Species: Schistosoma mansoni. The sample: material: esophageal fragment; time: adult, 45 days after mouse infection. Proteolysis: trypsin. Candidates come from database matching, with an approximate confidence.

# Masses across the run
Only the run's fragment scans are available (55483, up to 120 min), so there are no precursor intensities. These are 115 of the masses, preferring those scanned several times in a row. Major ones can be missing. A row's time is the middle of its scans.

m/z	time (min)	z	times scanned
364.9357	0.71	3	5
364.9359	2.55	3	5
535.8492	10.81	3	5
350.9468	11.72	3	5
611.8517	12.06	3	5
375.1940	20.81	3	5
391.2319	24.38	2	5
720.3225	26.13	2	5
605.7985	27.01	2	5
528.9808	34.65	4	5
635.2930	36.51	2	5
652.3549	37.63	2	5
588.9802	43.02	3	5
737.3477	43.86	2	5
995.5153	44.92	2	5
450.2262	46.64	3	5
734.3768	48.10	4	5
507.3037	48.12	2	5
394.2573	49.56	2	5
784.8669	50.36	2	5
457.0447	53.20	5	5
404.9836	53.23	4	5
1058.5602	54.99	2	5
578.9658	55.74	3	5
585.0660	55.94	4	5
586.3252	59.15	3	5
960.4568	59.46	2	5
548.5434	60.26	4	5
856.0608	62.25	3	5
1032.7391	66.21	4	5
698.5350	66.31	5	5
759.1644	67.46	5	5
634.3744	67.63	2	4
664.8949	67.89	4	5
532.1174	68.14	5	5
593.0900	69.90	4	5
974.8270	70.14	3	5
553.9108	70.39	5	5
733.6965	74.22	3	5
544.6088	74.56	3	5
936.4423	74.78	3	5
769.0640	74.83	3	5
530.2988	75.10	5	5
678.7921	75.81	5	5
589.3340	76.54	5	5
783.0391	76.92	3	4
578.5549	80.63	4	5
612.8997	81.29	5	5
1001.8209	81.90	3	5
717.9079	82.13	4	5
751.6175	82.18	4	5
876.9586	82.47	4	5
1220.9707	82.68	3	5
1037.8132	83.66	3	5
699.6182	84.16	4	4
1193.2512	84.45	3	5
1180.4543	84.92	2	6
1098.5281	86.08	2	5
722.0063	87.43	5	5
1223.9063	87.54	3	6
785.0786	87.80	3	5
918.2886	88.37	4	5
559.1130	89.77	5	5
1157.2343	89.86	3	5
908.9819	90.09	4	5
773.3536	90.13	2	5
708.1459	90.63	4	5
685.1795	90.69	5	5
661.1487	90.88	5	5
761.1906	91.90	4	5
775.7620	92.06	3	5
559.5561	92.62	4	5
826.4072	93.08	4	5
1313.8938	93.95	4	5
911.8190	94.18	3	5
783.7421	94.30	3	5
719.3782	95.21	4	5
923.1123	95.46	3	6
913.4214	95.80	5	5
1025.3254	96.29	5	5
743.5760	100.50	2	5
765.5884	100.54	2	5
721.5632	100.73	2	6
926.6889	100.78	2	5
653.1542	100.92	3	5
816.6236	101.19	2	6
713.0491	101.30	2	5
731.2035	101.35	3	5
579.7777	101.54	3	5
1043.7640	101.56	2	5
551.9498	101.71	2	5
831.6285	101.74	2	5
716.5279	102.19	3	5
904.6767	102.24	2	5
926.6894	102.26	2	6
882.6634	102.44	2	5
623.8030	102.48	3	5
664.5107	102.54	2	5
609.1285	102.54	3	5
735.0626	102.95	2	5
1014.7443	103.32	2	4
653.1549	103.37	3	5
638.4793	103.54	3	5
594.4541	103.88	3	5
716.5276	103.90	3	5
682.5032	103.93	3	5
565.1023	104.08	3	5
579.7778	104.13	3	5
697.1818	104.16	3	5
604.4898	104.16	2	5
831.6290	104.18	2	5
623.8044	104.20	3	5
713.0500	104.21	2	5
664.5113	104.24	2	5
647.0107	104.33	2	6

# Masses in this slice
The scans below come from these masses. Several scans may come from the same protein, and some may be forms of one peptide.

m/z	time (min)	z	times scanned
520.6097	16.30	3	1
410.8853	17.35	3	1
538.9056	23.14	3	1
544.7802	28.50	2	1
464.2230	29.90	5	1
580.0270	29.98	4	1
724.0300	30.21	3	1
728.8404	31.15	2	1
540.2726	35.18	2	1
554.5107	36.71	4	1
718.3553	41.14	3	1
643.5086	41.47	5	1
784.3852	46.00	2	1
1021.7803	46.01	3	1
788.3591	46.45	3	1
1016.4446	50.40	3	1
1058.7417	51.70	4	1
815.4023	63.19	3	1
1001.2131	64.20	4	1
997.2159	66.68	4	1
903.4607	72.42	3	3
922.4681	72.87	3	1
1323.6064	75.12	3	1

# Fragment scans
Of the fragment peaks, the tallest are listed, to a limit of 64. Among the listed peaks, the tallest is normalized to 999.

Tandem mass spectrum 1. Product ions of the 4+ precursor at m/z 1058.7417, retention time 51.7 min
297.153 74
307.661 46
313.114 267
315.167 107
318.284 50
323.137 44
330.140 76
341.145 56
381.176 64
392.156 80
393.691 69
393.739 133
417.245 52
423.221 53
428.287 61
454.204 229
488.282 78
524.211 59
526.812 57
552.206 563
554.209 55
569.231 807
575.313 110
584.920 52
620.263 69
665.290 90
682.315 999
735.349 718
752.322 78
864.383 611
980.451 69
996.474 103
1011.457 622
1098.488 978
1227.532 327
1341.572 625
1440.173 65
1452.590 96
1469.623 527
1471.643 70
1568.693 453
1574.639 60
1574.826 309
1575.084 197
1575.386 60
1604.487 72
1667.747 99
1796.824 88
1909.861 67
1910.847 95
Peak labels: y_3 +ELR = 417.245 | y_4 +A = 488.282 | y_5 +S = 575.313 | y_6 +C[+57.0215] = 735.349 | y_7 +E = 864.383 | y_8 +F = 1011.457 | y_9 +S = 1098.488 | y_10 +E = 1227.532 | y_11 +N = 1341.572 | y_12 +Q = 1469.623 | y_13 +V = 1568.693 | y_16 +DQV = 1910.847 | b_3 +[-17.0265]-QQT = 341.145 | b_5 +NN = 569.231 | b_6 +I = 682.315 | b_9 +SNI = 996.474 | y_12-NH3 = 1452.590 | b_3-H2O = 323.137 | b_5-NH3 = 552.206 | b_6-NH3 = 665.290 | b_7-NH3 = 752.322 | internal-NIS-H2O = 297.153 | internal-NIS = 315.167 | internal-TNN = 330.140
Match: [-17.0265]-QQTNNISNIQSSGTVGEKDSIHDQVVQNESFEC[+57.0215]SAELR
Confidence: 90%

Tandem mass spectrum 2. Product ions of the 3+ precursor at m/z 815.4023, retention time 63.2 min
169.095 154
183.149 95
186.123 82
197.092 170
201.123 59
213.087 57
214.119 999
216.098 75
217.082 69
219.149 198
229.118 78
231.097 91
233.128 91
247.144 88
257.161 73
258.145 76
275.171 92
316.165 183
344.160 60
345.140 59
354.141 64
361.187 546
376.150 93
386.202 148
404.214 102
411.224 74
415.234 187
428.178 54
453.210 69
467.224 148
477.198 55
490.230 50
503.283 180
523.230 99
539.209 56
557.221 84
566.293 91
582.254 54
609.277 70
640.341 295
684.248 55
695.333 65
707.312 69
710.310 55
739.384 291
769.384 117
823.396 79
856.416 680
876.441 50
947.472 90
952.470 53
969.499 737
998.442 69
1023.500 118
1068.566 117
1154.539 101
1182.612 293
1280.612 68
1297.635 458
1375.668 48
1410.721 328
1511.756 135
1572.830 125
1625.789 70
Peak labels: y_2 +QK = 275.171 | y_3 +E = 404.214 | y_4 +V = 503.283 | y_5 +H = 640.341 | y_6 +E = 769.384 | y_7 +S = 856.416 | y_8 +I = 969.499 | y_9 +V = 1068.566 | y_10 +N = 1182.612 | y_11 +D = 1297.635 | y_12 +L = 1410.721 | y_13 +T = 1511.756 | b_2 +VN = 214.119 | b_3 +F = 361.187 | y_2-H2O = 257.161 | y_2-NH3 = 258.145 | y_3-H2O = 386.202 | y_8-NH3 = 952.470 | y_11-NH3 = 1280.612 | b_2-NH3 = 197.092 | b_3-NH3 = 344.160 | a_2 = 186.123 | internal-IS = 201.123 | internal-ET-H2O = 213.087 | internal-NT = 216.098 | internal-SE = 217.082 | internal-FV-CO = 219.149 | internal-VE = 229.118 | internal-ET = 231.097 | internal-FV = 247.144 | internal-TEN = 345.140 | internal-SEH = 354.141 | internal-SEHV = 453.210 | internal-ISEH = 467.224 | internal-NFVE = 490.230
Match: VNFVETENTLDNVISEHVEQK
Confidence: 99%

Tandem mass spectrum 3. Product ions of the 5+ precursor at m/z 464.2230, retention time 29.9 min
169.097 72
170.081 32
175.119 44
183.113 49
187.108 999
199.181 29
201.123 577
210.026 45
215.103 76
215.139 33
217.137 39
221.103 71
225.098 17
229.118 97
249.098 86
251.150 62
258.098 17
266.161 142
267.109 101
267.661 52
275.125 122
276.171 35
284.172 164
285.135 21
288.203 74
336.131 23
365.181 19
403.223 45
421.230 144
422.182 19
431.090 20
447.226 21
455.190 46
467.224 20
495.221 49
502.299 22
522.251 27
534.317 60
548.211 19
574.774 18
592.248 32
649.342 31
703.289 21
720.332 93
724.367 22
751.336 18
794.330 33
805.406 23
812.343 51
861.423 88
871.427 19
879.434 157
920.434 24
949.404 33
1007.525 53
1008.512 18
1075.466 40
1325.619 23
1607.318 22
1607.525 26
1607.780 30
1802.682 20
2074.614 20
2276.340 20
Peak labels: y_2 +HK = 284.172 | y_3 +H = 421.230 | y_4 +I = 534.317 | y_4^2 = 267.661 | y_5 +D = 649.342 | y_7 +TE = 879.434 | y_8 +K = 1007.525 | b_2 +DV = 215.103 | y_2-H2O = 266.161 | y_3-H2O = 403.223 | y_7-H2O = 861.423 | a_2 = 187.108 | internal-DL-CO = 201.123 | internal-HS = 225.098 | internal-DL = 229.118 | internal-EH-H2O = 249.098 | internal-IH = 251.150 | internal-EH = 267.109 | internal-HH = 275.125 | internal-FK = 276.171 | internal-HF = 285.135 | internal-EHST = 455.190 | internal-LEHS = 467.224 | internal-DLEH = 495.221
Match: DVDLEHSTEHFKTEDIHHK
Confidence: 90%

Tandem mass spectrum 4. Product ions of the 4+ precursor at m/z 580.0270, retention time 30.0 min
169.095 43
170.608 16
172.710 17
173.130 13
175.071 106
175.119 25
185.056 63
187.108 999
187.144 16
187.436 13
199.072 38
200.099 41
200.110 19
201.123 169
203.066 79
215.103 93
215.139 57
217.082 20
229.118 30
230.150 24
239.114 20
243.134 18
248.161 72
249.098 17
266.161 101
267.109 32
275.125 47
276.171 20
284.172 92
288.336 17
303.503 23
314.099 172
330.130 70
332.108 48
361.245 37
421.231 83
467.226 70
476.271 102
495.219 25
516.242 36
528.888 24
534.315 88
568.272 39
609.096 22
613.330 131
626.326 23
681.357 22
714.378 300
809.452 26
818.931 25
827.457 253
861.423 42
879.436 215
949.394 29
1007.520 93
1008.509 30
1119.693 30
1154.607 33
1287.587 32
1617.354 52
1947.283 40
The same neutral mass as scan 3, in a different charge state and at about the same time. The peaks in common include that scan's b_2, y_2, y_3, y_4, y_7 and y_8.
Peak labels: y_2 +HK = 284.172 | y_3 +H = 421.231 | y_4 +I = 534.315 | y_7 +TED = 879.436 | y_8 +K = 1007.520 | b_2 +DV = 215.103 | b_3 +D = 330.130 | y_2-H2O = 266.161 | y_7-H2O = 861.423 | a_2 = 187.108 | internal-LEHS = 467.226 | internal-DLEH = 495.219
Match: DVDLEHSTEHFKTEDIHHK
Confidence: 90%

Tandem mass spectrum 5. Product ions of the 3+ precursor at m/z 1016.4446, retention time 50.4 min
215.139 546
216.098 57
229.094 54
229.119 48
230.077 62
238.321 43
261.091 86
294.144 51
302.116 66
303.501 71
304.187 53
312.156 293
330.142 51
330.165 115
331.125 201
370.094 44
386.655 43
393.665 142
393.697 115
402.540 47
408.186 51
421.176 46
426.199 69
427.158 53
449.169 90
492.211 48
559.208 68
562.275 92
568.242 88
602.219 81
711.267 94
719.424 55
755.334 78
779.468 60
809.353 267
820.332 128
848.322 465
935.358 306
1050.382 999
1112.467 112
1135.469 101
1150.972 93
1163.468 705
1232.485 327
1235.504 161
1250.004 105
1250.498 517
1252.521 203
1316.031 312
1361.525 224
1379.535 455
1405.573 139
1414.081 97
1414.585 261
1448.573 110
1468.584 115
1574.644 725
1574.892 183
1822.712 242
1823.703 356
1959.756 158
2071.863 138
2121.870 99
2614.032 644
Peak labels: y_3 +TIA = 304.187 | b_4 = 449.169 | b_6 +FD = 711.267 | b_7 +H = 848.322 | b_8 +S = 935.358 | b_9 +D = 1050.382 | b_10 +L = 1163.468 | b_11 +S = 1250.498 | b_12 +E = 1379.535 | b_16 = 1822.712 | b_17 +H = 1959.756 | b_20^2 +LNN = 1150.972 | b_23^2 +TND = 1316.031 | b_3-H2O = 302.116 | b_11-H2O = 1232.485 | b_12-H2O = 1361.525 | b_13-H2O = 1448.573 | b_22-NH3^2 = 1250.004 | b_23-NH3 = 2614.032 | b_25-H2O^2 = 1414.081 | b_25-NH3^2 = 1414.585 | a_4 = 421.176 | a_7 = 820.332 | a_10 = 1135.469 | internal-LT = 215.139 | internal-NT = 216.098 | internal-NN = 229.094 | internal-DL = 229.119 | internal-ND = 230.077 | internal-ME = 261.091 | internal-LSE-H2O = 312.156 | internal-NNT = 330.142 | internal-LSE = 330.165 | internal-ESN = 331.125 | b_16 13C = 1823.703
Match: TSMEFDHSDLSESNNQHLNNTNDLTIA
Confidence: 99%

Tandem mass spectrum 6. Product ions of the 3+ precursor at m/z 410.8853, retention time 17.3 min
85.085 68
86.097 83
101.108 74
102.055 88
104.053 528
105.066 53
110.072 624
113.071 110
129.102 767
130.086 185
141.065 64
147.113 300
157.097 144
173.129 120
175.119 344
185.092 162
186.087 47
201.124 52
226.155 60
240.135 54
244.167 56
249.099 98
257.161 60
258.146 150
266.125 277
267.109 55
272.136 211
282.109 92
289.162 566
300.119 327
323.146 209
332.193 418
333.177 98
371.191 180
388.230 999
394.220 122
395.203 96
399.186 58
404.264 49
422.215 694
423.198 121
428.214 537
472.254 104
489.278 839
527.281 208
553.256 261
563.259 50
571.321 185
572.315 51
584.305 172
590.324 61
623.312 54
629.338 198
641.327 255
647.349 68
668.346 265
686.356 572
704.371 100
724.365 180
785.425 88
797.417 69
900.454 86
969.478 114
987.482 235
Peak labels: y_1 +R = 175.119 | y_2 +N = 289.162 | y_3 +V = 388.230 | y_4 +T = 489.278 | y_5 +T = 590.324 | y_6 +G = 647.349 | y_7 +G = 704.371 | b_2 +KP = 226.155 | b_3^2 +S = 157.097 | b_4 +D = 428.214 | b_5 +V = 527.281 | b_6 +G = 584.305 | b_7 +G = 641.327 | b_9^2 +TT = 422.215 | y_2-NH3 = 272.136 | y_4-NH3 = 472.254 | y_5-H2O = 572.315 | y_6-H2O = 629.338 | y_7-H2O = 686.356 | y_8-H2O = 785.425 | y_9-H2O = 900.454 | y_10-H2O = 987.482 | b_2-NH3^2 = 105.066 | b_7-H2O = 623.312 | b_8-H2O = 724.365 | a_1 = 101.108 | internal-TV-CO = 173.129 | internal-PS = 185.092 | internal-TV = 201.124 | internal-PSD-H2O = 282.109 | internal-PSD = 300.119 | internal-PSDV = 399.186
Match: KPSDVGGTTVNR
Confidence: 99%

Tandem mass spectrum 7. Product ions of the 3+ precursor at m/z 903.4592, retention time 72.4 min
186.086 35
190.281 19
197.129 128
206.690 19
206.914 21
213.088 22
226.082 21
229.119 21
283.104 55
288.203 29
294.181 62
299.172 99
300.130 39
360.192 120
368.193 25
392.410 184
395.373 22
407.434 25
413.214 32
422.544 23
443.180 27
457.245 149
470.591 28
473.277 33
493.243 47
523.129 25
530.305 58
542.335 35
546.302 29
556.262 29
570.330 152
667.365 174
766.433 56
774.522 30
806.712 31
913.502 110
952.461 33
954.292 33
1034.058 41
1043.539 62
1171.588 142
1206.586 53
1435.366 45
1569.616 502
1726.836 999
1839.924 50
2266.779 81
Peak labels: y_2 +IR = 288.203 | y_4 +QN = 530.305 | y_5 +H = 667.365 | y_6 +V = 766.433 | y_7 +F = 913.502 | y_9 +EE = 1171.588 | y_14 = 1726.836 | y_15 +L = 1839.924 | b_3 +LGQ = 299.172 | b_4 +N = 413.214 | b_5-NH3 = 493.243 | internal-GQ = 186.086 | internal-PV = 197.129 | internal-PPV = 294.181 | internal-GQN = 300.130 | internal-PVY = 360.192 | internal-PSEE = 443.180 | internal-PPVY = 457.245 | internal-PVYL = 473.277 | internal-PSEEI = 556.262 | internal-PPVYL = 570.330
Match: LGQNPPVYLPSEEIEEFVHQNIR
Confidence: 90%

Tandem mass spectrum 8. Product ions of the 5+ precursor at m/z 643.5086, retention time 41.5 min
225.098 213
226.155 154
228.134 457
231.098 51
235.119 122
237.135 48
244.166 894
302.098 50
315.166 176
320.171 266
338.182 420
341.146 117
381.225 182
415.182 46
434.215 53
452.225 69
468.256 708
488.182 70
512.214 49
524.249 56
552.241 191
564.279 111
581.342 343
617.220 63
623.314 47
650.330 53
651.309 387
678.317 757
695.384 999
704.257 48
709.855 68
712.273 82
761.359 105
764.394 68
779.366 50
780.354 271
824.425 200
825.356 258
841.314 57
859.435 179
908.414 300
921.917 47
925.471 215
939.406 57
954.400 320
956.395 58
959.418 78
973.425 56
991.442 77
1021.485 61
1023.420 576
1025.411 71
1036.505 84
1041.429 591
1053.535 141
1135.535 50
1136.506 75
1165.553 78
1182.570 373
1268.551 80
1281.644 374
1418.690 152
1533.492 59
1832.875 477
Peak labels: y_2 +PK = 244.166 | y_3 +H = 381.225 | y_4 +S = 468.256 | y_5 +I = 581.342 | y_6 +N = 695.384 | y_7 +E = 824.425 | y_8 +T = 925.471 | y_9 +Q = 1053.535 | y_10 +E = 1182.570 | y_11 +V = 1281.644 | y_12 +H = 1418.690 | y_12^2 = 709.855 | y_16 = 1832.875 | b_3 +ISH = 338.182 | b_5 +PE = 564.279 | b_6 +N = 678.317 | b_7 +M[+15.9949] = 825.356 | b_8 +E = 954.400 | b_9 +S = 1041.429 | b_11 +IN = 1268.551 | y_2-H2O = 226.155 | y_9-NH3 = 1036.505 | y_10-NH3 = 1165.553 | b_3-H2O = 320.171 | b_7-CH4SO = 761.359 | b_9-H2O = 1023.420 | b_9-H2O^2 = 512.214 | b_10-H2O = 1136.506 | internal-SH = 225.098 | internal-IN = 228.134 | internal-TE = 231.098 | internal-HP = 235.119 | internal-HV = 237.135 | internal-GDE = 302.098 | internal-SIN = 315.166 | internal-PEN = 341.146 | internal-LGDE = 415.182 | internal-NISH = 452.225 | internal-PENM[+15.9949] = 488.182 | internal-PENM[+15.9949]E = 617.220 | internal-PENM[+15.9949]ES = 704.257
Match: ISHPENM[+15.9949]ESINLGDEIHVEQTENISHPK
Confidence: 99%

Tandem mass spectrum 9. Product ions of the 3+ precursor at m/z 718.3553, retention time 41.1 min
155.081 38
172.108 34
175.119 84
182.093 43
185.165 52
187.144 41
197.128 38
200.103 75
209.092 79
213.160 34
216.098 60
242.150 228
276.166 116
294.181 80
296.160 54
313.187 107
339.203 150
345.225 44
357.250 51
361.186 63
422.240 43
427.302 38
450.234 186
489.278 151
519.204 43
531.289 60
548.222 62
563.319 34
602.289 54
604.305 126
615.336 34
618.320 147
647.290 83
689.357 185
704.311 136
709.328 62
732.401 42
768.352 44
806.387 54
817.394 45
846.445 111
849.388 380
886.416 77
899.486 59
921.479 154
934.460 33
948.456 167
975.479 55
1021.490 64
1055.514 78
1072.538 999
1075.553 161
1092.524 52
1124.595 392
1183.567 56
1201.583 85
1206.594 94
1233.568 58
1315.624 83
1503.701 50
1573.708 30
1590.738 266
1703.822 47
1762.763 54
Peak labels: y_1 +R = 175.119 | y_2 +T = 276.166 | y_4 +NV = 489.278 | y_5 +D = 604.305 | y_6 +K = 732.401 | y_7 +N = 846.445 | y_8 +E = 975.479 | y_9 +P = 1072.538 | y_10 +E = 1201.583 | y_11 +N = 1315.624 | y_13 +ST = 1503.701 | y_14 +S = 1590.738 | y_15 +I = 1703.822 | b_2 +[-17.0265]-QP = 209.092 | b_4 +IQ = 450.234 | b_5 +I = 563.319 | y_9-NH3 = 1055.514 | y_10-H2O = 1183.567 | y_14-NH3 = 1573.708 | b_9-H2O = 934.460 | a_3 = 294.181 | a_4 = 422.240 | internal-TN = 216.098 | internal-IQ = 242.150 | internal-PIQ = 339.203
Match: [-17.0265]-QPIQISSTNEPENKDNVTR
Confidence: 99%

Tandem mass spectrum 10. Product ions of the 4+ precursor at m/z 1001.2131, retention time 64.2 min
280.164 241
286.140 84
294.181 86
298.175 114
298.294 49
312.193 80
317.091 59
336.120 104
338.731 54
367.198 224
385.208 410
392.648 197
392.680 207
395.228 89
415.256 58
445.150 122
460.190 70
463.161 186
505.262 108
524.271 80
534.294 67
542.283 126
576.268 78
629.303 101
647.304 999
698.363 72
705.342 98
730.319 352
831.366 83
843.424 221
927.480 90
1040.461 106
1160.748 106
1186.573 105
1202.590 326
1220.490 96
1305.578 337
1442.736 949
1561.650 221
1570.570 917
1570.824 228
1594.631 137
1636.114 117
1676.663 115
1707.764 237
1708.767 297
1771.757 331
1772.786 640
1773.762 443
Peak labels: y_4 = 505.262 | y_6 +AE = 705.342 | y_13 = 1561.650 | b_4 = 463.161 | b_7 +PGL = 730.319 | b_8 +T = 831.366 | b_12 = 1305.578 | y_9-CH4SO = 1040.461 | b_3-H2O = 317.091 | b_4-H2O = 445.150
Match: C[+57.0215]SSQPGLTYDPVPSLSPITTEPINLDDDM[+15.9949]HAEQTEK
Confidence: 60%
Alternative assignments: another sequence or form (confidence 40%)

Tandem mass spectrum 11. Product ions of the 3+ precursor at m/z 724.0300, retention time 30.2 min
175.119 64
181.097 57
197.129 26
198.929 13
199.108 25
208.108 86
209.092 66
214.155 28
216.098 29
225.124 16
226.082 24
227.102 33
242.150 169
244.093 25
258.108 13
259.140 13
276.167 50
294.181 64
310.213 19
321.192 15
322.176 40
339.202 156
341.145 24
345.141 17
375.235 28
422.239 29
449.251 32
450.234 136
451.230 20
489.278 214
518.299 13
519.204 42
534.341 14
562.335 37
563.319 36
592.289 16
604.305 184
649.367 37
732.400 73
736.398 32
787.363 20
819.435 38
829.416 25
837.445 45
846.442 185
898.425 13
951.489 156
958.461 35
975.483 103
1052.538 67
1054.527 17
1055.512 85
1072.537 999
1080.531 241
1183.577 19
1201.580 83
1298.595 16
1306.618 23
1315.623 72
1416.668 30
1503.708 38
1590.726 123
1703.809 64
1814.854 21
Compared with scan 9, this peptide measures about 17.02 Da heavier. Shared peaks include scan 9's y_7, y_8, y_9, y_10, y_11, y_13, y_14 and y_15.
Peak labels: y_1 +R = 175.119 | y_2 +T = 276.167 | y_3 +V = 375.235 | y_4 +N = 489.278 | y_5 +D = 604.305 | y_6 +K = 732.400 | y_7 +N = 846.442 | y_8 +E = 975.483 | y_9 +P = 1072.537 | y_10 +E = 1201.580 | y_11 +N = 1315.623 | y_12 +T = 1416.668 | y_13 +S = 1503.708 | y_14 +S = 1590.726 | y_15 +I = 1703.809 | b_3 +QPI = 339.202 | b_16^2 = 898.425 | y_2-NH3 = 259.140 | y_7-NH3 = 829.416 | y_8-NH3 = 958.461 | y_9-H2O = 1054.527 | y_9-NH3 = 1055.512 | y_10-H2O = 1183.577 | y_10-H2O^2 = 592.289 | y_11-NH3 = 1298.595 | y_14-NH3^2 = 787.363 | y_16-NH3 = 1814.854 | b_2-H2O = 208.108 | b_2-NH3 = 209.092 | b_3-H2O = 321.192 | b_3-NH3 = 322.176 | b_4-H2O = 449.251 | b_4-NH3 = 450.234 | b_5-H2O = 562.335 | b_5-NH3 = 563.319 | b_6-H2O = 649.367 | b_7-H2O = 736.398 | b_8-H2O = 837.445 | b_9-H2O = 951.489 | b_10-H2O = 1080.531 | b_12-H2O = 1306.618 | internal-EP-CO = 199.108 | internal-IQ-CO = 214.155 | internal-TN = 216.098 | internal-NE-H2O = 226.082 | internal-EP = 227.102 | internal-IQ = 242.150 | internal-NE = 244.093 | internal-NEP = 341.145 | internal-TNE = 345.141
Match: QPIQISSTNEPENKDNVTR
Confidence: 99%

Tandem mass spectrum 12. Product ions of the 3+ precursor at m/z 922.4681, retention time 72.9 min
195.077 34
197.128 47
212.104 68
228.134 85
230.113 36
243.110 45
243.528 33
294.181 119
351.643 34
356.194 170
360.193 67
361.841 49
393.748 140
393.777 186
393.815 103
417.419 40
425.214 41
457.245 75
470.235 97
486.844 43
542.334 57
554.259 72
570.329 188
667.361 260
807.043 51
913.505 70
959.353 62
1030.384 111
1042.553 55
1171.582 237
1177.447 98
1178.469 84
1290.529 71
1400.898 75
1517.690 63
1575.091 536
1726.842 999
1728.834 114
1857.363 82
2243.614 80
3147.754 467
Peak labels: y_5 = 667.361 | y_7 +FV = 913.505 | y_7^2 = 457.245 | y_8 +E = 1042.553 | y_9 +E = 1171.582 | y_14 = 1726.842 | b_2 +[+57.0215]-LG = 228.134 | b_3 +Q = 356.194 | b_4 +N = 470.235 | internal-PPV = 294.181 | internal-PVY = 360.193 | internal-PPVYL = 570.329
Match: [+57.0215]-LGQNPPVYLPSEEIEEFVHQNIR
Confidence: 40%
Alternative assignments: another sequence or form (confidence 60%)

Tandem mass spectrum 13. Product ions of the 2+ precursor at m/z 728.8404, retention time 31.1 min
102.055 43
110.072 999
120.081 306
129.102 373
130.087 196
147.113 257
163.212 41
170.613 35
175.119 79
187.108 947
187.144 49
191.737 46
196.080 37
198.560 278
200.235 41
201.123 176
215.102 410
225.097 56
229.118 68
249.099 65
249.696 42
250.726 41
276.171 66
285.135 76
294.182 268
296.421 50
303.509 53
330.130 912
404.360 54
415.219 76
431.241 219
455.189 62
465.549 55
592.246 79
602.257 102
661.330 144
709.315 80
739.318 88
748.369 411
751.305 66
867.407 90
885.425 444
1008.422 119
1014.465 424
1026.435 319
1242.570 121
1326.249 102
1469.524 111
Compared with scan 4, this peptide measures about 860.41 Da lighter. Recurring here: scan 4's b_2 and b_3. Moved by the same mass: scan 4's y_8 to 147.113 (y_1 here).
Peak labels: y_1 +K = 147.113 | y_2 +F = 294.182 | y_3 +H = 431.241 | y_5 +TE = 661.330 | y_6 +S = 748.369 | y_7 +H = 885.425 | y_8 +E = 1014.465 | y_10 +DL = 1242.570 | b_2 +DV = 215.102 | b_3 +D = 330.130 | b_6 +LEH = 709.315 | b_9 +STE = 1026.435 | y_1-H2O = 129.102 | y_1-NH3 = 130.087 | y_2-H2O = 276.171 | y_7-H2O = 867.407 | b_9-H2O = 1008.422 | a_2 = 187.108 | internal-DL-CO = 201.123 | internal-HS = 225.097 | internal-DL = 229.118 | internal-HF = 285.135 | internal-EHST = 455.189 | E immonium = 102.055 | H immonium = 110.072 | F immonium = 120.081
Match: DVDLEHSTEHFK
Confidence: 99%

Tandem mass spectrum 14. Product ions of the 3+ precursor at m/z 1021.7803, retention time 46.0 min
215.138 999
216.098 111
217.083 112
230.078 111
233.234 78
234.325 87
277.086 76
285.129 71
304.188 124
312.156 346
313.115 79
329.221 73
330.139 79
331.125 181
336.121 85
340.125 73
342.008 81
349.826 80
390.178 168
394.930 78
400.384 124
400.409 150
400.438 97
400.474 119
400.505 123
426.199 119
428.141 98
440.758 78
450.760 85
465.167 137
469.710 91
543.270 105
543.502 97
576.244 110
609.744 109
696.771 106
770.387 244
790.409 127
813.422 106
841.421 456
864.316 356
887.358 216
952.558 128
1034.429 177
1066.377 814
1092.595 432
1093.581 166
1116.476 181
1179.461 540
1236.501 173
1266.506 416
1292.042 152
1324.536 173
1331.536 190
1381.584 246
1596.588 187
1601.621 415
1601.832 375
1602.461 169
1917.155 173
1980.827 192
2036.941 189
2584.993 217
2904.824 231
Against scan 5, this peptide measures about 16.01 Da heavier. The peaks in common include scan 5's y_3. Shifted by that mass: that scan's b_4 to 465.167, b_7 to 864.316, b_9 to 1066.377, b_10 to 1179.461, b_11 to 1266.506.
Peak labels: y_3 +TIA = 304.188 | b_3 +TSM[+15.9949] = 336.121 | b_4 +E = 465.167 | b_7 +FDH = 864.316 | b_9 +SD = 1066.377 | b_10 +L = 1179.461 | b_11 +S = 1266.506 | b_14 +ESN = 1596.588 | b_8-CH4SO = 887.358 | b_12-CH4SO = 1331.536 | internal-ESN-H2O = 313.115 | internal-NNT = 330.139 | internal-ESN = 331.125 | internal-DHS = 340.125
Match: TSM[+15.9949]EFDHSDLSESNNQHLNNTNDLTIA
Confidence: 90%

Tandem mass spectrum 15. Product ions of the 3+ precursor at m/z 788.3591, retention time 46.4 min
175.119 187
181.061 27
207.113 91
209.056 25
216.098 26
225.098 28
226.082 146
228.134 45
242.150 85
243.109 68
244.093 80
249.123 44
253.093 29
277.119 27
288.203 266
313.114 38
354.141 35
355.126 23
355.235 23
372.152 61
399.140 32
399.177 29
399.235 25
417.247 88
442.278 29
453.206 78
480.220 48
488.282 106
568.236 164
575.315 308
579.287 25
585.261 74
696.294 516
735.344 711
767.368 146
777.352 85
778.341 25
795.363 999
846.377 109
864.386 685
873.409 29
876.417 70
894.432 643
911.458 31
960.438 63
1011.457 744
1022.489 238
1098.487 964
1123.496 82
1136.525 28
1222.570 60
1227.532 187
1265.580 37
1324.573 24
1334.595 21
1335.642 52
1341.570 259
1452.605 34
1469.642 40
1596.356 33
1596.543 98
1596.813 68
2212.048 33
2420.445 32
Against scan 1, the neutral mass is about 1868.88 Da lighter. Recurring here: that scan's y_5, y_6, y_7, y_8, y_9, y_10, y_11 and y_12.
Peak labels: y_1 +R = 175.119 | y_2 +L = 288.203 | y_3 +E = 417.247 | y_4 +A = 488.282 | y_5 +S = 575.315 | y_6 +C[+57.0215] = 735.344 | y_7 +E = 864.386 | y_8 +F = 1011.457 | y_9 +S = 1098.487 | y_10 +E = 1227.532 | y_11 +N = 1341.570 | y_12 +Q = 1469.642 | b_4 = 453.206 | b_5 +D = 568.236 | b_6 +Q = 696.294 | b_7 +V = 795.363 | b_8 +V = 894.432 | b_9 +Q = 1022.489 | b_10 +N = 1136.525 | b_11 +E = 1265.580 | y_3-H2O = 399.235 | y_7-H2O = 846.377 | y_12-NH3 = 1452.605 | b_7-H2O = 777.352 | b_7-NH3 = 778.341 | b_8-H2O = 876.417 | b_12-H2O = 1334.595 | a_7 = 767.368 | internal-DQ-CO = 216.098 | internal-HD-CO = 225.098 | internal-QV = 228.134 | internal-QN = 243.109 | internal-DQ = 244.093 | internal-FE-CO = 249.123 | internal-HD = 253.093 | internal-FE = 277.119 | internal-QNE-H2O = 354.141 | internal-QNE = 372.152 | internal-HDQV = 480.220
Match: DSIHDQVVQNESFEC[+57.0215]SAELR
Confidence: 99%
Probably mixed in: IQIVYSPDENVSGR/2 at m/z 788.90, with b_2 = 242.150 | b_3 = 355.235 | y_8 = 873.409 | y_9 = 960.438 | y_10 = 1123.496 | y_11 = 1222.570

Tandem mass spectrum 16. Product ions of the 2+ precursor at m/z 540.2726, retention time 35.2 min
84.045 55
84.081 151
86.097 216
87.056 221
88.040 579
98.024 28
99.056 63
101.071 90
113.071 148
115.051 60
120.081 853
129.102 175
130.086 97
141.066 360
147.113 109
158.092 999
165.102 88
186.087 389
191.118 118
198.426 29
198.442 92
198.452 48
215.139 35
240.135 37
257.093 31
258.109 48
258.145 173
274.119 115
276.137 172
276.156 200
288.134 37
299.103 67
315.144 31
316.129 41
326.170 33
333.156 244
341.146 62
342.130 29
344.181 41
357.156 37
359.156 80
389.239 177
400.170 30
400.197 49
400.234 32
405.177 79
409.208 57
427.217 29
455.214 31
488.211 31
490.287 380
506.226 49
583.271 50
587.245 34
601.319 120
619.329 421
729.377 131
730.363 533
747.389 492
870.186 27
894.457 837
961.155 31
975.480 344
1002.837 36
Peak labels: y_1 +K = 147.113 | y_2 +E = 276.156 | y_3 +L = 389.239 | y_4 +T = 490.287 | y_5 +E = 619.329 | y_6 +Q = 747.389 | y_7 +F = 894.457 | b_2 +NA = 186.087 | b_3 +F = 333.156 | y_1-H2O = 129.102 | y_1-NH3 = 130.086 | y_2-H2O = 258.145 | y_5-H2O = 601.319 | y_6-H2O = 729.377 | y_6-NH3 = 730.363 | b_3-H2O = 315.144 | b_3-NH3 = 316.129 | a_1 = 87.056 | a_2 = 158.092 | internal-TL = 215.139 | internal-QE = 258.109 | internal-ETL-H2O = 326.170 | internal-QET-H2O = 341.146 | internal-ETL = 344.181 | internal-QET = 359.156 | internal-FQE = 405.177 | internal-FQET = 506.226 | E-H2O immonium = 84.045 | K-NH3 immonium = 84.081 | L/I immonium = 86.097 | Q immonium = 101.071 | F immonium = 120.081
Match: NAFQETLEK
Confidence: 99%

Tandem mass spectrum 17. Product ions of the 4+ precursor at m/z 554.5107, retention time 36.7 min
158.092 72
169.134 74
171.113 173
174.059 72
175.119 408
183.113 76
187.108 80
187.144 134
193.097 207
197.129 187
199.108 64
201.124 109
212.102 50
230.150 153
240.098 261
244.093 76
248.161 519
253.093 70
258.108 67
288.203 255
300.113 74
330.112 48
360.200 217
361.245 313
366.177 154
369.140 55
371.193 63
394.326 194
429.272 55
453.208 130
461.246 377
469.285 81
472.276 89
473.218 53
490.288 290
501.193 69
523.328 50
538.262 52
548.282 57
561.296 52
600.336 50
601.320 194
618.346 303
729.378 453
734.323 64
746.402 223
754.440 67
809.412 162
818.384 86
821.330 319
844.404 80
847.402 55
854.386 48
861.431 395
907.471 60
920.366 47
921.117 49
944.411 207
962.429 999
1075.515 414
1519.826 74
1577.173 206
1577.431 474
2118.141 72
Peak labels: y_2 +TK = 248.161 | y_3 +I = 361.245 | y_4 +E = 490.288 | y_5 +Q = 618.346 | y_6 +Q = 746.402 | y_7 +D = 861.431 | b_3 +LDH = 366.177 | b_4 +S = 453.208 | b_7 +IHD = 818.384 | b_9 +SG = 962.429 | b_10 +L = 1075.515 | b_10^2 = 538.262 | y_2-H2O = 230.150 | y_4-H2O = 472.276 | y_5-H2O = 600.336 | y_5-NH3 = 601.320 | y_6-NH3 = 729.378 | y_7-NH3 = 844.404 | b_5-H2O = 548.282 | a_2 = 201.124 | internal-GL = 171.113 | internal-QE-H2O = 240.098 | internal-DQ = 244.093 | internal-DH = 253.093 | internal-QE = 258.108 | internal-QEI = 371.193 | internal-DQQE = 501.193
Match: LDHSIHDSGLMM[+15.9949]DQQEITK selected as M+1
Confidence: 60%
Alternative assignments: LDHSIHDSGLM[+15.9949]MDQQEITK selected as M+1 (confidence 40%)
Localization is not certain.

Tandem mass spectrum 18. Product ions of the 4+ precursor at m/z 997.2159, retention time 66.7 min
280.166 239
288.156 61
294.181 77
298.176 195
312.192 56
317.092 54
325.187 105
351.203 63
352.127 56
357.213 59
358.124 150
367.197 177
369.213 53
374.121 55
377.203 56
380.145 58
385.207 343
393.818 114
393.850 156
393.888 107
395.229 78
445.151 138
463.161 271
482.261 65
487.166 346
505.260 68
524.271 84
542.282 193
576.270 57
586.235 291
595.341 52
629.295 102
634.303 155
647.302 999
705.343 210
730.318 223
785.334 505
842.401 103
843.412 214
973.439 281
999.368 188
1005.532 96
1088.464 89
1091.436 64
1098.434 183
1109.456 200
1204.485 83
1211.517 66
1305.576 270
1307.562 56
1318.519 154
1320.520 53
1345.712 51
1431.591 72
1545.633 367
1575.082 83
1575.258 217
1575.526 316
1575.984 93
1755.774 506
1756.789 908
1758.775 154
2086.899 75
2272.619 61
Peak labels: y_3 +TEK = 377.203 | y_4 +Q = 505.260 | y_5 +E = 634.303 | y_6 +A = 705.343 | y_7 +H = 842.401 | y_8 +M = 973.439 | y_9 +D = 1088.464 | y_11 +DD = 1318.519 | y_12 +L = 1431.591 | y_13 +N = 1545.633 | y_15 +PI = 1755.774 | b_4 = 463.161 | b_7 +PGL = 730.318 | b_10 +TYD = 1109.456 | b_12 +PV = 1305.576 | b_3-H2O = 317.092 | b_4-H2O = 445.151 | b_10-H2O = 1091.436 | internal-PSL-H2O = 280.166 | internal-SLS = 288.156 | internal-PVP = 294.181 | internal-PSL = 298.176 | internal-PIT = 312.192 | internal-PIN = 325.187 | internal-PGLT = 369.213 | internal-TYD = 380.145 | internal-PSLS = 385.207 | internal-PSLSP = 482.261 | internal-PITTE = 542.282 | internal-PSLSPI = 595.341 | internal-PGLTYD = 647.302 | y_15 13C = 1756.789
Match: C[+57.0215]SSQPGLTYDPVPSLSPITTEPINLDDDMHAEQTEK
Confidence: 90%

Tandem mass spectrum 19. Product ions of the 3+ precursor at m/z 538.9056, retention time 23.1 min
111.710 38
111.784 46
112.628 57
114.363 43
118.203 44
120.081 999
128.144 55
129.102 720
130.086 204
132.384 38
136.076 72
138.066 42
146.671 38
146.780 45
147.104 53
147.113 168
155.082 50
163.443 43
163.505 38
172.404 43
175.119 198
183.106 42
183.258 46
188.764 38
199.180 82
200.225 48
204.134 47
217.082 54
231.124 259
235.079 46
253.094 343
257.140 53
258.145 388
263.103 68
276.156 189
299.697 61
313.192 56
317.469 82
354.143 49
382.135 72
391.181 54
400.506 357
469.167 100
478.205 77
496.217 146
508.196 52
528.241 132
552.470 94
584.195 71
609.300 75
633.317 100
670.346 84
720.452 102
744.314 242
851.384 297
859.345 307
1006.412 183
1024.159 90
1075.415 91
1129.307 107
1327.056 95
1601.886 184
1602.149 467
Peak labels: y_1 +K = 147.113 | y_2 +E = 276.156 | y_3 +D = 391.181 | y_4 +H = 528.241 | y_6 +SE = 744.314 | y_7 +D = 859.345 | y_8 +F = 1006.412 | b_4 = 496.217 | b_5 +I = 609.300 | y_1-H2O = 129.102 | y_1-NH3 = 130.086 | y_2-H2O = 258.145 | b_4-H2O = 478.205 | internal-SEH = 354.143 | internal-EHD = 382.135 | internal-DSEH = 469.167 | F immonium = 120.081
Match: KHDDIFDSEHDEK
Confidence: 99%

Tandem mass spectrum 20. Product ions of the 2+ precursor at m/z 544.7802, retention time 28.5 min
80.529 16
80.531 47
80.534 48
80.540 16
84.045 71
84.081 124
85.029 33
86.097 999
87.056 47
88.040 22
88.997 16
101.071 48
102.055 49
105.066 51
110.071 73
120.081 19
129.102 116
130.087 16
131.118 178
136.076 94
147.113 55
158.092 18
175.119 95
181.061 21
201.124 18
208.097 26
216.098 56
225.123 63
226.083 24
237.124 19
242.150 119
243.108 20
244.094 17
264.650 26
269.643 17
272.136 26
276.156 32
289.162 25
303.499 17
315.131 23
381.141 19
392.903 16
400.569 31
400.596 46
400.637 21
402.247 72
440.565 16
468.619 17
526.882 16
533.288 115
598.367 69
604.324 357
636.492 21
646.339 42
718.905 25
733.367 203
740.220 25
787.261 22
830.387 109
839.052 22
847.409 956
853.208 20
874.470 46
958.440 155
Peak labels: y_1 +R = 175.119 | y_2 +N = 289.162 | y_3 +L = 402.247 | y_4 +M = 533.288 | y_5 +A = 604.324 | y_6 +E = 733.367 | y_7 +N = 847.409 | b_2 +IQ = 242.150 | y_1-NH3 = 158.092 | y_2-NH3 = 272.136 | y_7-NH3 = 830.387 | y_8-NH3 = 958.440 | b_2-NH3 = 225.123 | internal-NE-CO = 216.098 | internal-NE-H2O = 226.083 | internal-QN = 243.108 | internal-NE = 244.094 | internal-NEA = 315.131 | E-H2O immonium = 84.045 | L/I immonium = 86.097 | N immonium = 87.056 | Q immonium = 101.071 | E immonium = 102.055
Match: IQNEAMLNR
Confidence: 99%

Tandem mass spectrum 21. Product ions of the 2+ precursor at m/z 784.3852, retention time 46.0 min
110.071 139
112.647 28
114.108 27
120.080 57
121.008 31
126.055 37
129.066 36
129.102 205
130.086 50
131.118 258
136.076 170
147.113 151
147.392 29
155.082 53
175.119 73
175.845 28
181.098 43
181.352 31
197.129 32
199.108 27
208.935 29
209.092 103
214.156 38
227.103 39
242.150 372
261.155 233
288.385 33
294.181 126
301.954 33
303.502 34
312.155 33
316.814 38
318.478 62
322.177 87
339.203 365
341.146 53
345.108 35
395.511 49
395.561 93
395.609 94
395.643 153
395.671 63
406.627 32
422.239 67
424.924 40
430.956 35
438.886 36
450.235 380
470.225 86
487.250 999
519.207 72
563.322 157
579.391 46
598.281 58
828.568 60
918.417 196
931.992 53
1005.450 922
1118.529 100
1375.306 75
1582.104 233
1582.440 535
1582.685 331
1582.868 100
Relative to scan 9, the neutral mass is about 585.29 Da lighter. Recurring here: that scan's b_2, b_4 and b_5. Shifted by that mass: that scan's y_6 to 147.113 (y_1 here), y_7 to 261.155 (y_2 here), y_9 to 487.250 (y_4 here), y_13 to 918.417 (y_8 here), y_14 to 1005.450 (y_9 here).
Peak labels: y_1 +K = 147.113 | y_2 +N = 261.155 | y_4 +PE = 487.250 | y_8 = 918.417 | y_9 +S = 1005.450 | y_10 +I = 1118.529 | b_2 +[-17.0265]-QP = 209.092 | b_3 +I = 322.177 | b_4 +Q = 450.235 | b_5 +I = 563.322 | y_1-H2O = 129.102 | y_1-NH3 = 130.086 | y_4-NH3 = 470.225 | y_5-H2O = 598.281 | a_2 = 181.098 | a_3 = 294.181 | a_4 = 422.239 | internal-EP-CO = 199.108 | internal-IQ-CO = 214.156 | internal-EP = 227.103 | internal-IQ = 242.150 | internal-PIQ = 339.203 | internal-NEP = 341.146
Match: [-17.0265]-QPIQISSTNEPENK
Confidence: 99%

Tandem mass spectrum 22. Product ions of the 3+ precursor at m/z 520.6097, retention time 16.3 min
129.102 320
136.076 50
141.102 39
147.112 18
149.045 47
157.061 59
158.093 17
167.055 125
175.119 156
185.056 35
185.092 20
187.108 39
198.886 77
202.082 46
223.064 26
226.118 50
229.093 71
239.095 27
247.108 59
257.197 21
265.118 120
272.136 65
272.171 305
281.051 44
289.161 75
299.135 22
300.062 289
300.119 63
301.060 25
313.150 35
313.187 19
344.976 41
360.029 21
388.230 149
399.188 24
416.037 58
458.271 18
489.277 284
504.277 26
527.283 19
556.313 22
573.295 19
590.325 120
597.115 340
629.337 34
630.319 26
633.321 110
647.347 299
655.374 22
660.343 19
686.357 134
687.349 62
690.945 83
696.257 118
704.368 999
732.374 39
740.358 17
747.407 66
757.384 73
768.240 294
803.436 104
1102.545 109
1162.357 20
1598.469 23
Compared with scan 6, this peptide measures about 329.17 Da heavier. The peaks in common include that scan's y_1, y_2, y_3, y_4, y_5, y_6 and y_7. Shifted by that mass: scan 6's b_4 to 757.384 (b_7 here).
Peak labels: y_1 +R = 175.119 | y_2 +N = 289.161 | y_3 +V = 388.230 | y_4 +T = 489.277 | y_5 +T = 590.325 | y_6 +G = 647.347 | y_7 +G = 704.368 | y_8 +V = 803.436 | y_11 +PSD = 1102.545 | b_2 +SN = 202.082 | b_4 +KK = 458.271 | b_7 +PSD = 757.384 | y_1-NH3 = 158.093 | y_2-NH3 = 272.136 | y_5-NH3 = 573.295 | y_6-H2O = 629.337 | y_6-NH3 = 630.319 | y_7-H2O = 686.357 | b_2-NH3 = 185.056 | b_3-NH3 = 313.150 | b_7-NH3 = 740.358 | internal-PS = 185.092 | internal-KK = 257.197 | internal-PSD = 300.119 | internal-KPS = 313.187 | internal-PSDV = 399.188
Match: SNKKPSDVGGTTVNR
Confidence: 99%

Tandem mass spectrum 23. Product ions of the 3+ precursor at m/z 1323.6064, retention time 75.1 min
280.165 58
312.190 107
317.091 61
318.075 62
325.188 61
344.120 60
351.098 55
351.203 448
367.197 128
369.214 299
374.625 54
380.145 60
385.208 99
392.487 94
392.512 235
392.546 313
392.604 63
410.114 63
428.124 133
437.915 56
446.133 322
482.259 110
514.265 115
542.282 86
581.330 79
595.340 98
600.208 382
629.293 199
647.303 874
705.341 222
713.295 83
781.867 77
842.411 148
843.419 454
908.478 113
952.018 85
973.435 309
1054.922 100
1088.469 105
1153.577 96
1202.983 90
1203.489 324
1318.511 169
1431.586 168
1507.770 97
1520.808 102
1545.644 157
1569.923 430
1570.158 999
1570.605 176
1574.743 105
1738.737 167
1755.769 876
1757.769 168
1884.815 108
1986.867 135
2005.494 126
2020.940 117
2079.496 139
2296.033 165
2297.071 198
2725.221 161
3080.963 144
Peak labels: y_6 = 705.341 | y_7 +H = 842.411 | y_8 +M = 973.435 | y_9 +D = 1088.469 | y_10 +D = 1203.489 | y_11 +D = 1318.511 | y_12 +L = 1431.586 | y_13 +N = 1545.644 | y_15 +PI = 1755.769 | y_16 +E = 1884.815 | y_20 = 2297.071 | b_3 +C[+39.9949]SS = 318.075 | b_4 +Q = 446.133 | b_6 +PG = 600.208 | b_7 +L = 713.295 | y_15-NH3 = 1738.737 | b_4-H2O = 428.124 | internal-PIT = 312.190 | internal-PIN = 325.188 | internal-PGLT = 369.214 | internal-TYD = 380.145 | internal-PSLS = 385.208 | internal-PSLSP = 482.259 | internal-PITTE = 542.282 | internal-PVPSLS = 581.330 | internal-PSLSPI = 595.340 | internal-PGLTYD = 647.303
Match: C[+39.9949]SSQPGLTYDPVPSLSPITTEPINLDDDMHAEQTEK
Confidence: 40%
Alternative assignments: another sequence or form (confidence 60%)

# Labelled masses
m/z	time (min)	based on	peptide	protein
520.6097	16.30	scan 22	SNKKPSDVGGTTVNR	Protein transport protein sec16 (A0A5K4FBX4)
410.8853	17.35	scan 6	KPSDVGGTTVNR	Protein transport protein sec16 (A0A5K4FBX4)
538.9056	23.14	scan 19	KHDDIFDSEHDEK	Protein transport protein sec16 (A0A5K4FBX4)
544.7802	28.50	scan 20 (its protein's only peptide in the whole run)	IQNEAMLNR	Robl_LC7 domain-containing protein (G4LWW9) (rests on one peptide)
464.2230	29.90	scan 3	DVDLEHSTEHFKTEDIHHK	Protein transport protein sec16 (A0A5K4FBX4)
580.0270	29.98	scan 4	DVDLEHSTEHFKTEDIHHK	Protein transport protein sec16 (A0A5K4FBX4)
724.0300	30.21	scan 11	QPIQISSTNEPENKDNVTR	Protein transport protein sec16 (A0A5K4FBX4)
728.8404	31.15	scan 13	DVDLEHSTEHFK	Protein transport protein sec16 (A0A5K4FBX4)
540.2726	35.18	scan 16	NAFQETLEK	Protein transport protein sec16 (A0A5K4FBX4)
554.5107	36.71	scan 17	LDHSIHDSGLMM[+15.9949]DQQEITK selected as M+1 (site uncertain)	Protein transport protein sec16 (A0A5K4FBX4)
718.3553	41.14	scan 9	[-17.0265]-QPIQISSTNEPENKDNVTR	Protein transport protein sec16 (A0A5K4FBX4)
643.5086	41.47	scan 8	ISHPENM[+15.9949]ESINLGDEIHVEQTENISHPK	Protein transport protein sec16 (A0A5K4FBX4)
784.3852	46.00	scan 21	[-17.0265]-QPIQISSTNEPENK	Protein transport protein sec16 (A0A5K4FBX4)
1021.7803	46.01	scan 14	TSM[+15.9949]EFDHSDLSESNNQHLNNTNDLTIA	Protein transport protein sec16 (A0A5K4FBX4)
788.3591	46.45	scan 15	DSIHDQVVQNESFEC[+57.0215]SAELR	Protein transport protein sec16 (A0A5K4FBX4)
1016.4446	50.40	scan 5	TSMEFDHSDLSESNNQHLNNTNDLTIA	Protein transport protein sec16 (A0A5K4FBX4)
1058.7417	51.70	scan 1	[-17.0265]-QQTNNISNIQSSGTVGEKDSIHDQVVQNESFEC[+57.0215]SAELR	Protein transport protein sec16 (A0A5K4FBX4)
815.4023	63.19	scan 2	VNFVETENTLDNVISEHVEQK	Protein transport protein sec16 (A0A5K4FBX4)
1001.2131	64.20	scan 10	C[+57.0215]SSQPGLTYDPVPSLSPITTEPINLDDDM[+15.9949]HAEQTEK (uncertain)	Protein transport protein sec16 (A0A5K4FBX4), if the peptide is right
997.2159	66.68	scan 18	C[+57.0215]SSQPGLTYDPVPSLSPITTEPINLDDDMHAEQTEK	Protein transport protein sec16 (A0A5K4FBX4)
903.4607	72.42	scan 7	LGQNPPVYLPSEEIEEFVHQNIR	Protein transport protein sec16 (A0A5K4FBX4)
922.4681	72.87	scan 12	[+57.0215]-LGQNPPVYLPSEEIEEFVHQNIR (only a guess)	Protein transport protein sec16 (A0A5K4FBX4), if the peptide is right
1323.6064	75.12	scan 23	C[+39.9949]SSQPGLTYDPVPSLSPITTEPINLDDDMHAEQTEK (only a guess)	Protein transport protein sec16 (A0A5K4FBX4), if the peptide is right

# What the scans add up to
- Scans 1, 2, 3, 4, 5, 6, 7, 8, 9, 11, 13, 14, 15, 16, 17, 18, 19, 21 and 22: 16 peptides of Protein transport protein sec16 (A0A5K4FBX4). These scans cover residues 34-48, 69-81, 128-146, 206-224, 260-282, 350-387, 410-439, 499-562, 1089-1107 and 1255-1281 of its 1281 residues. Scans 10, 12 and 23 may belong here too.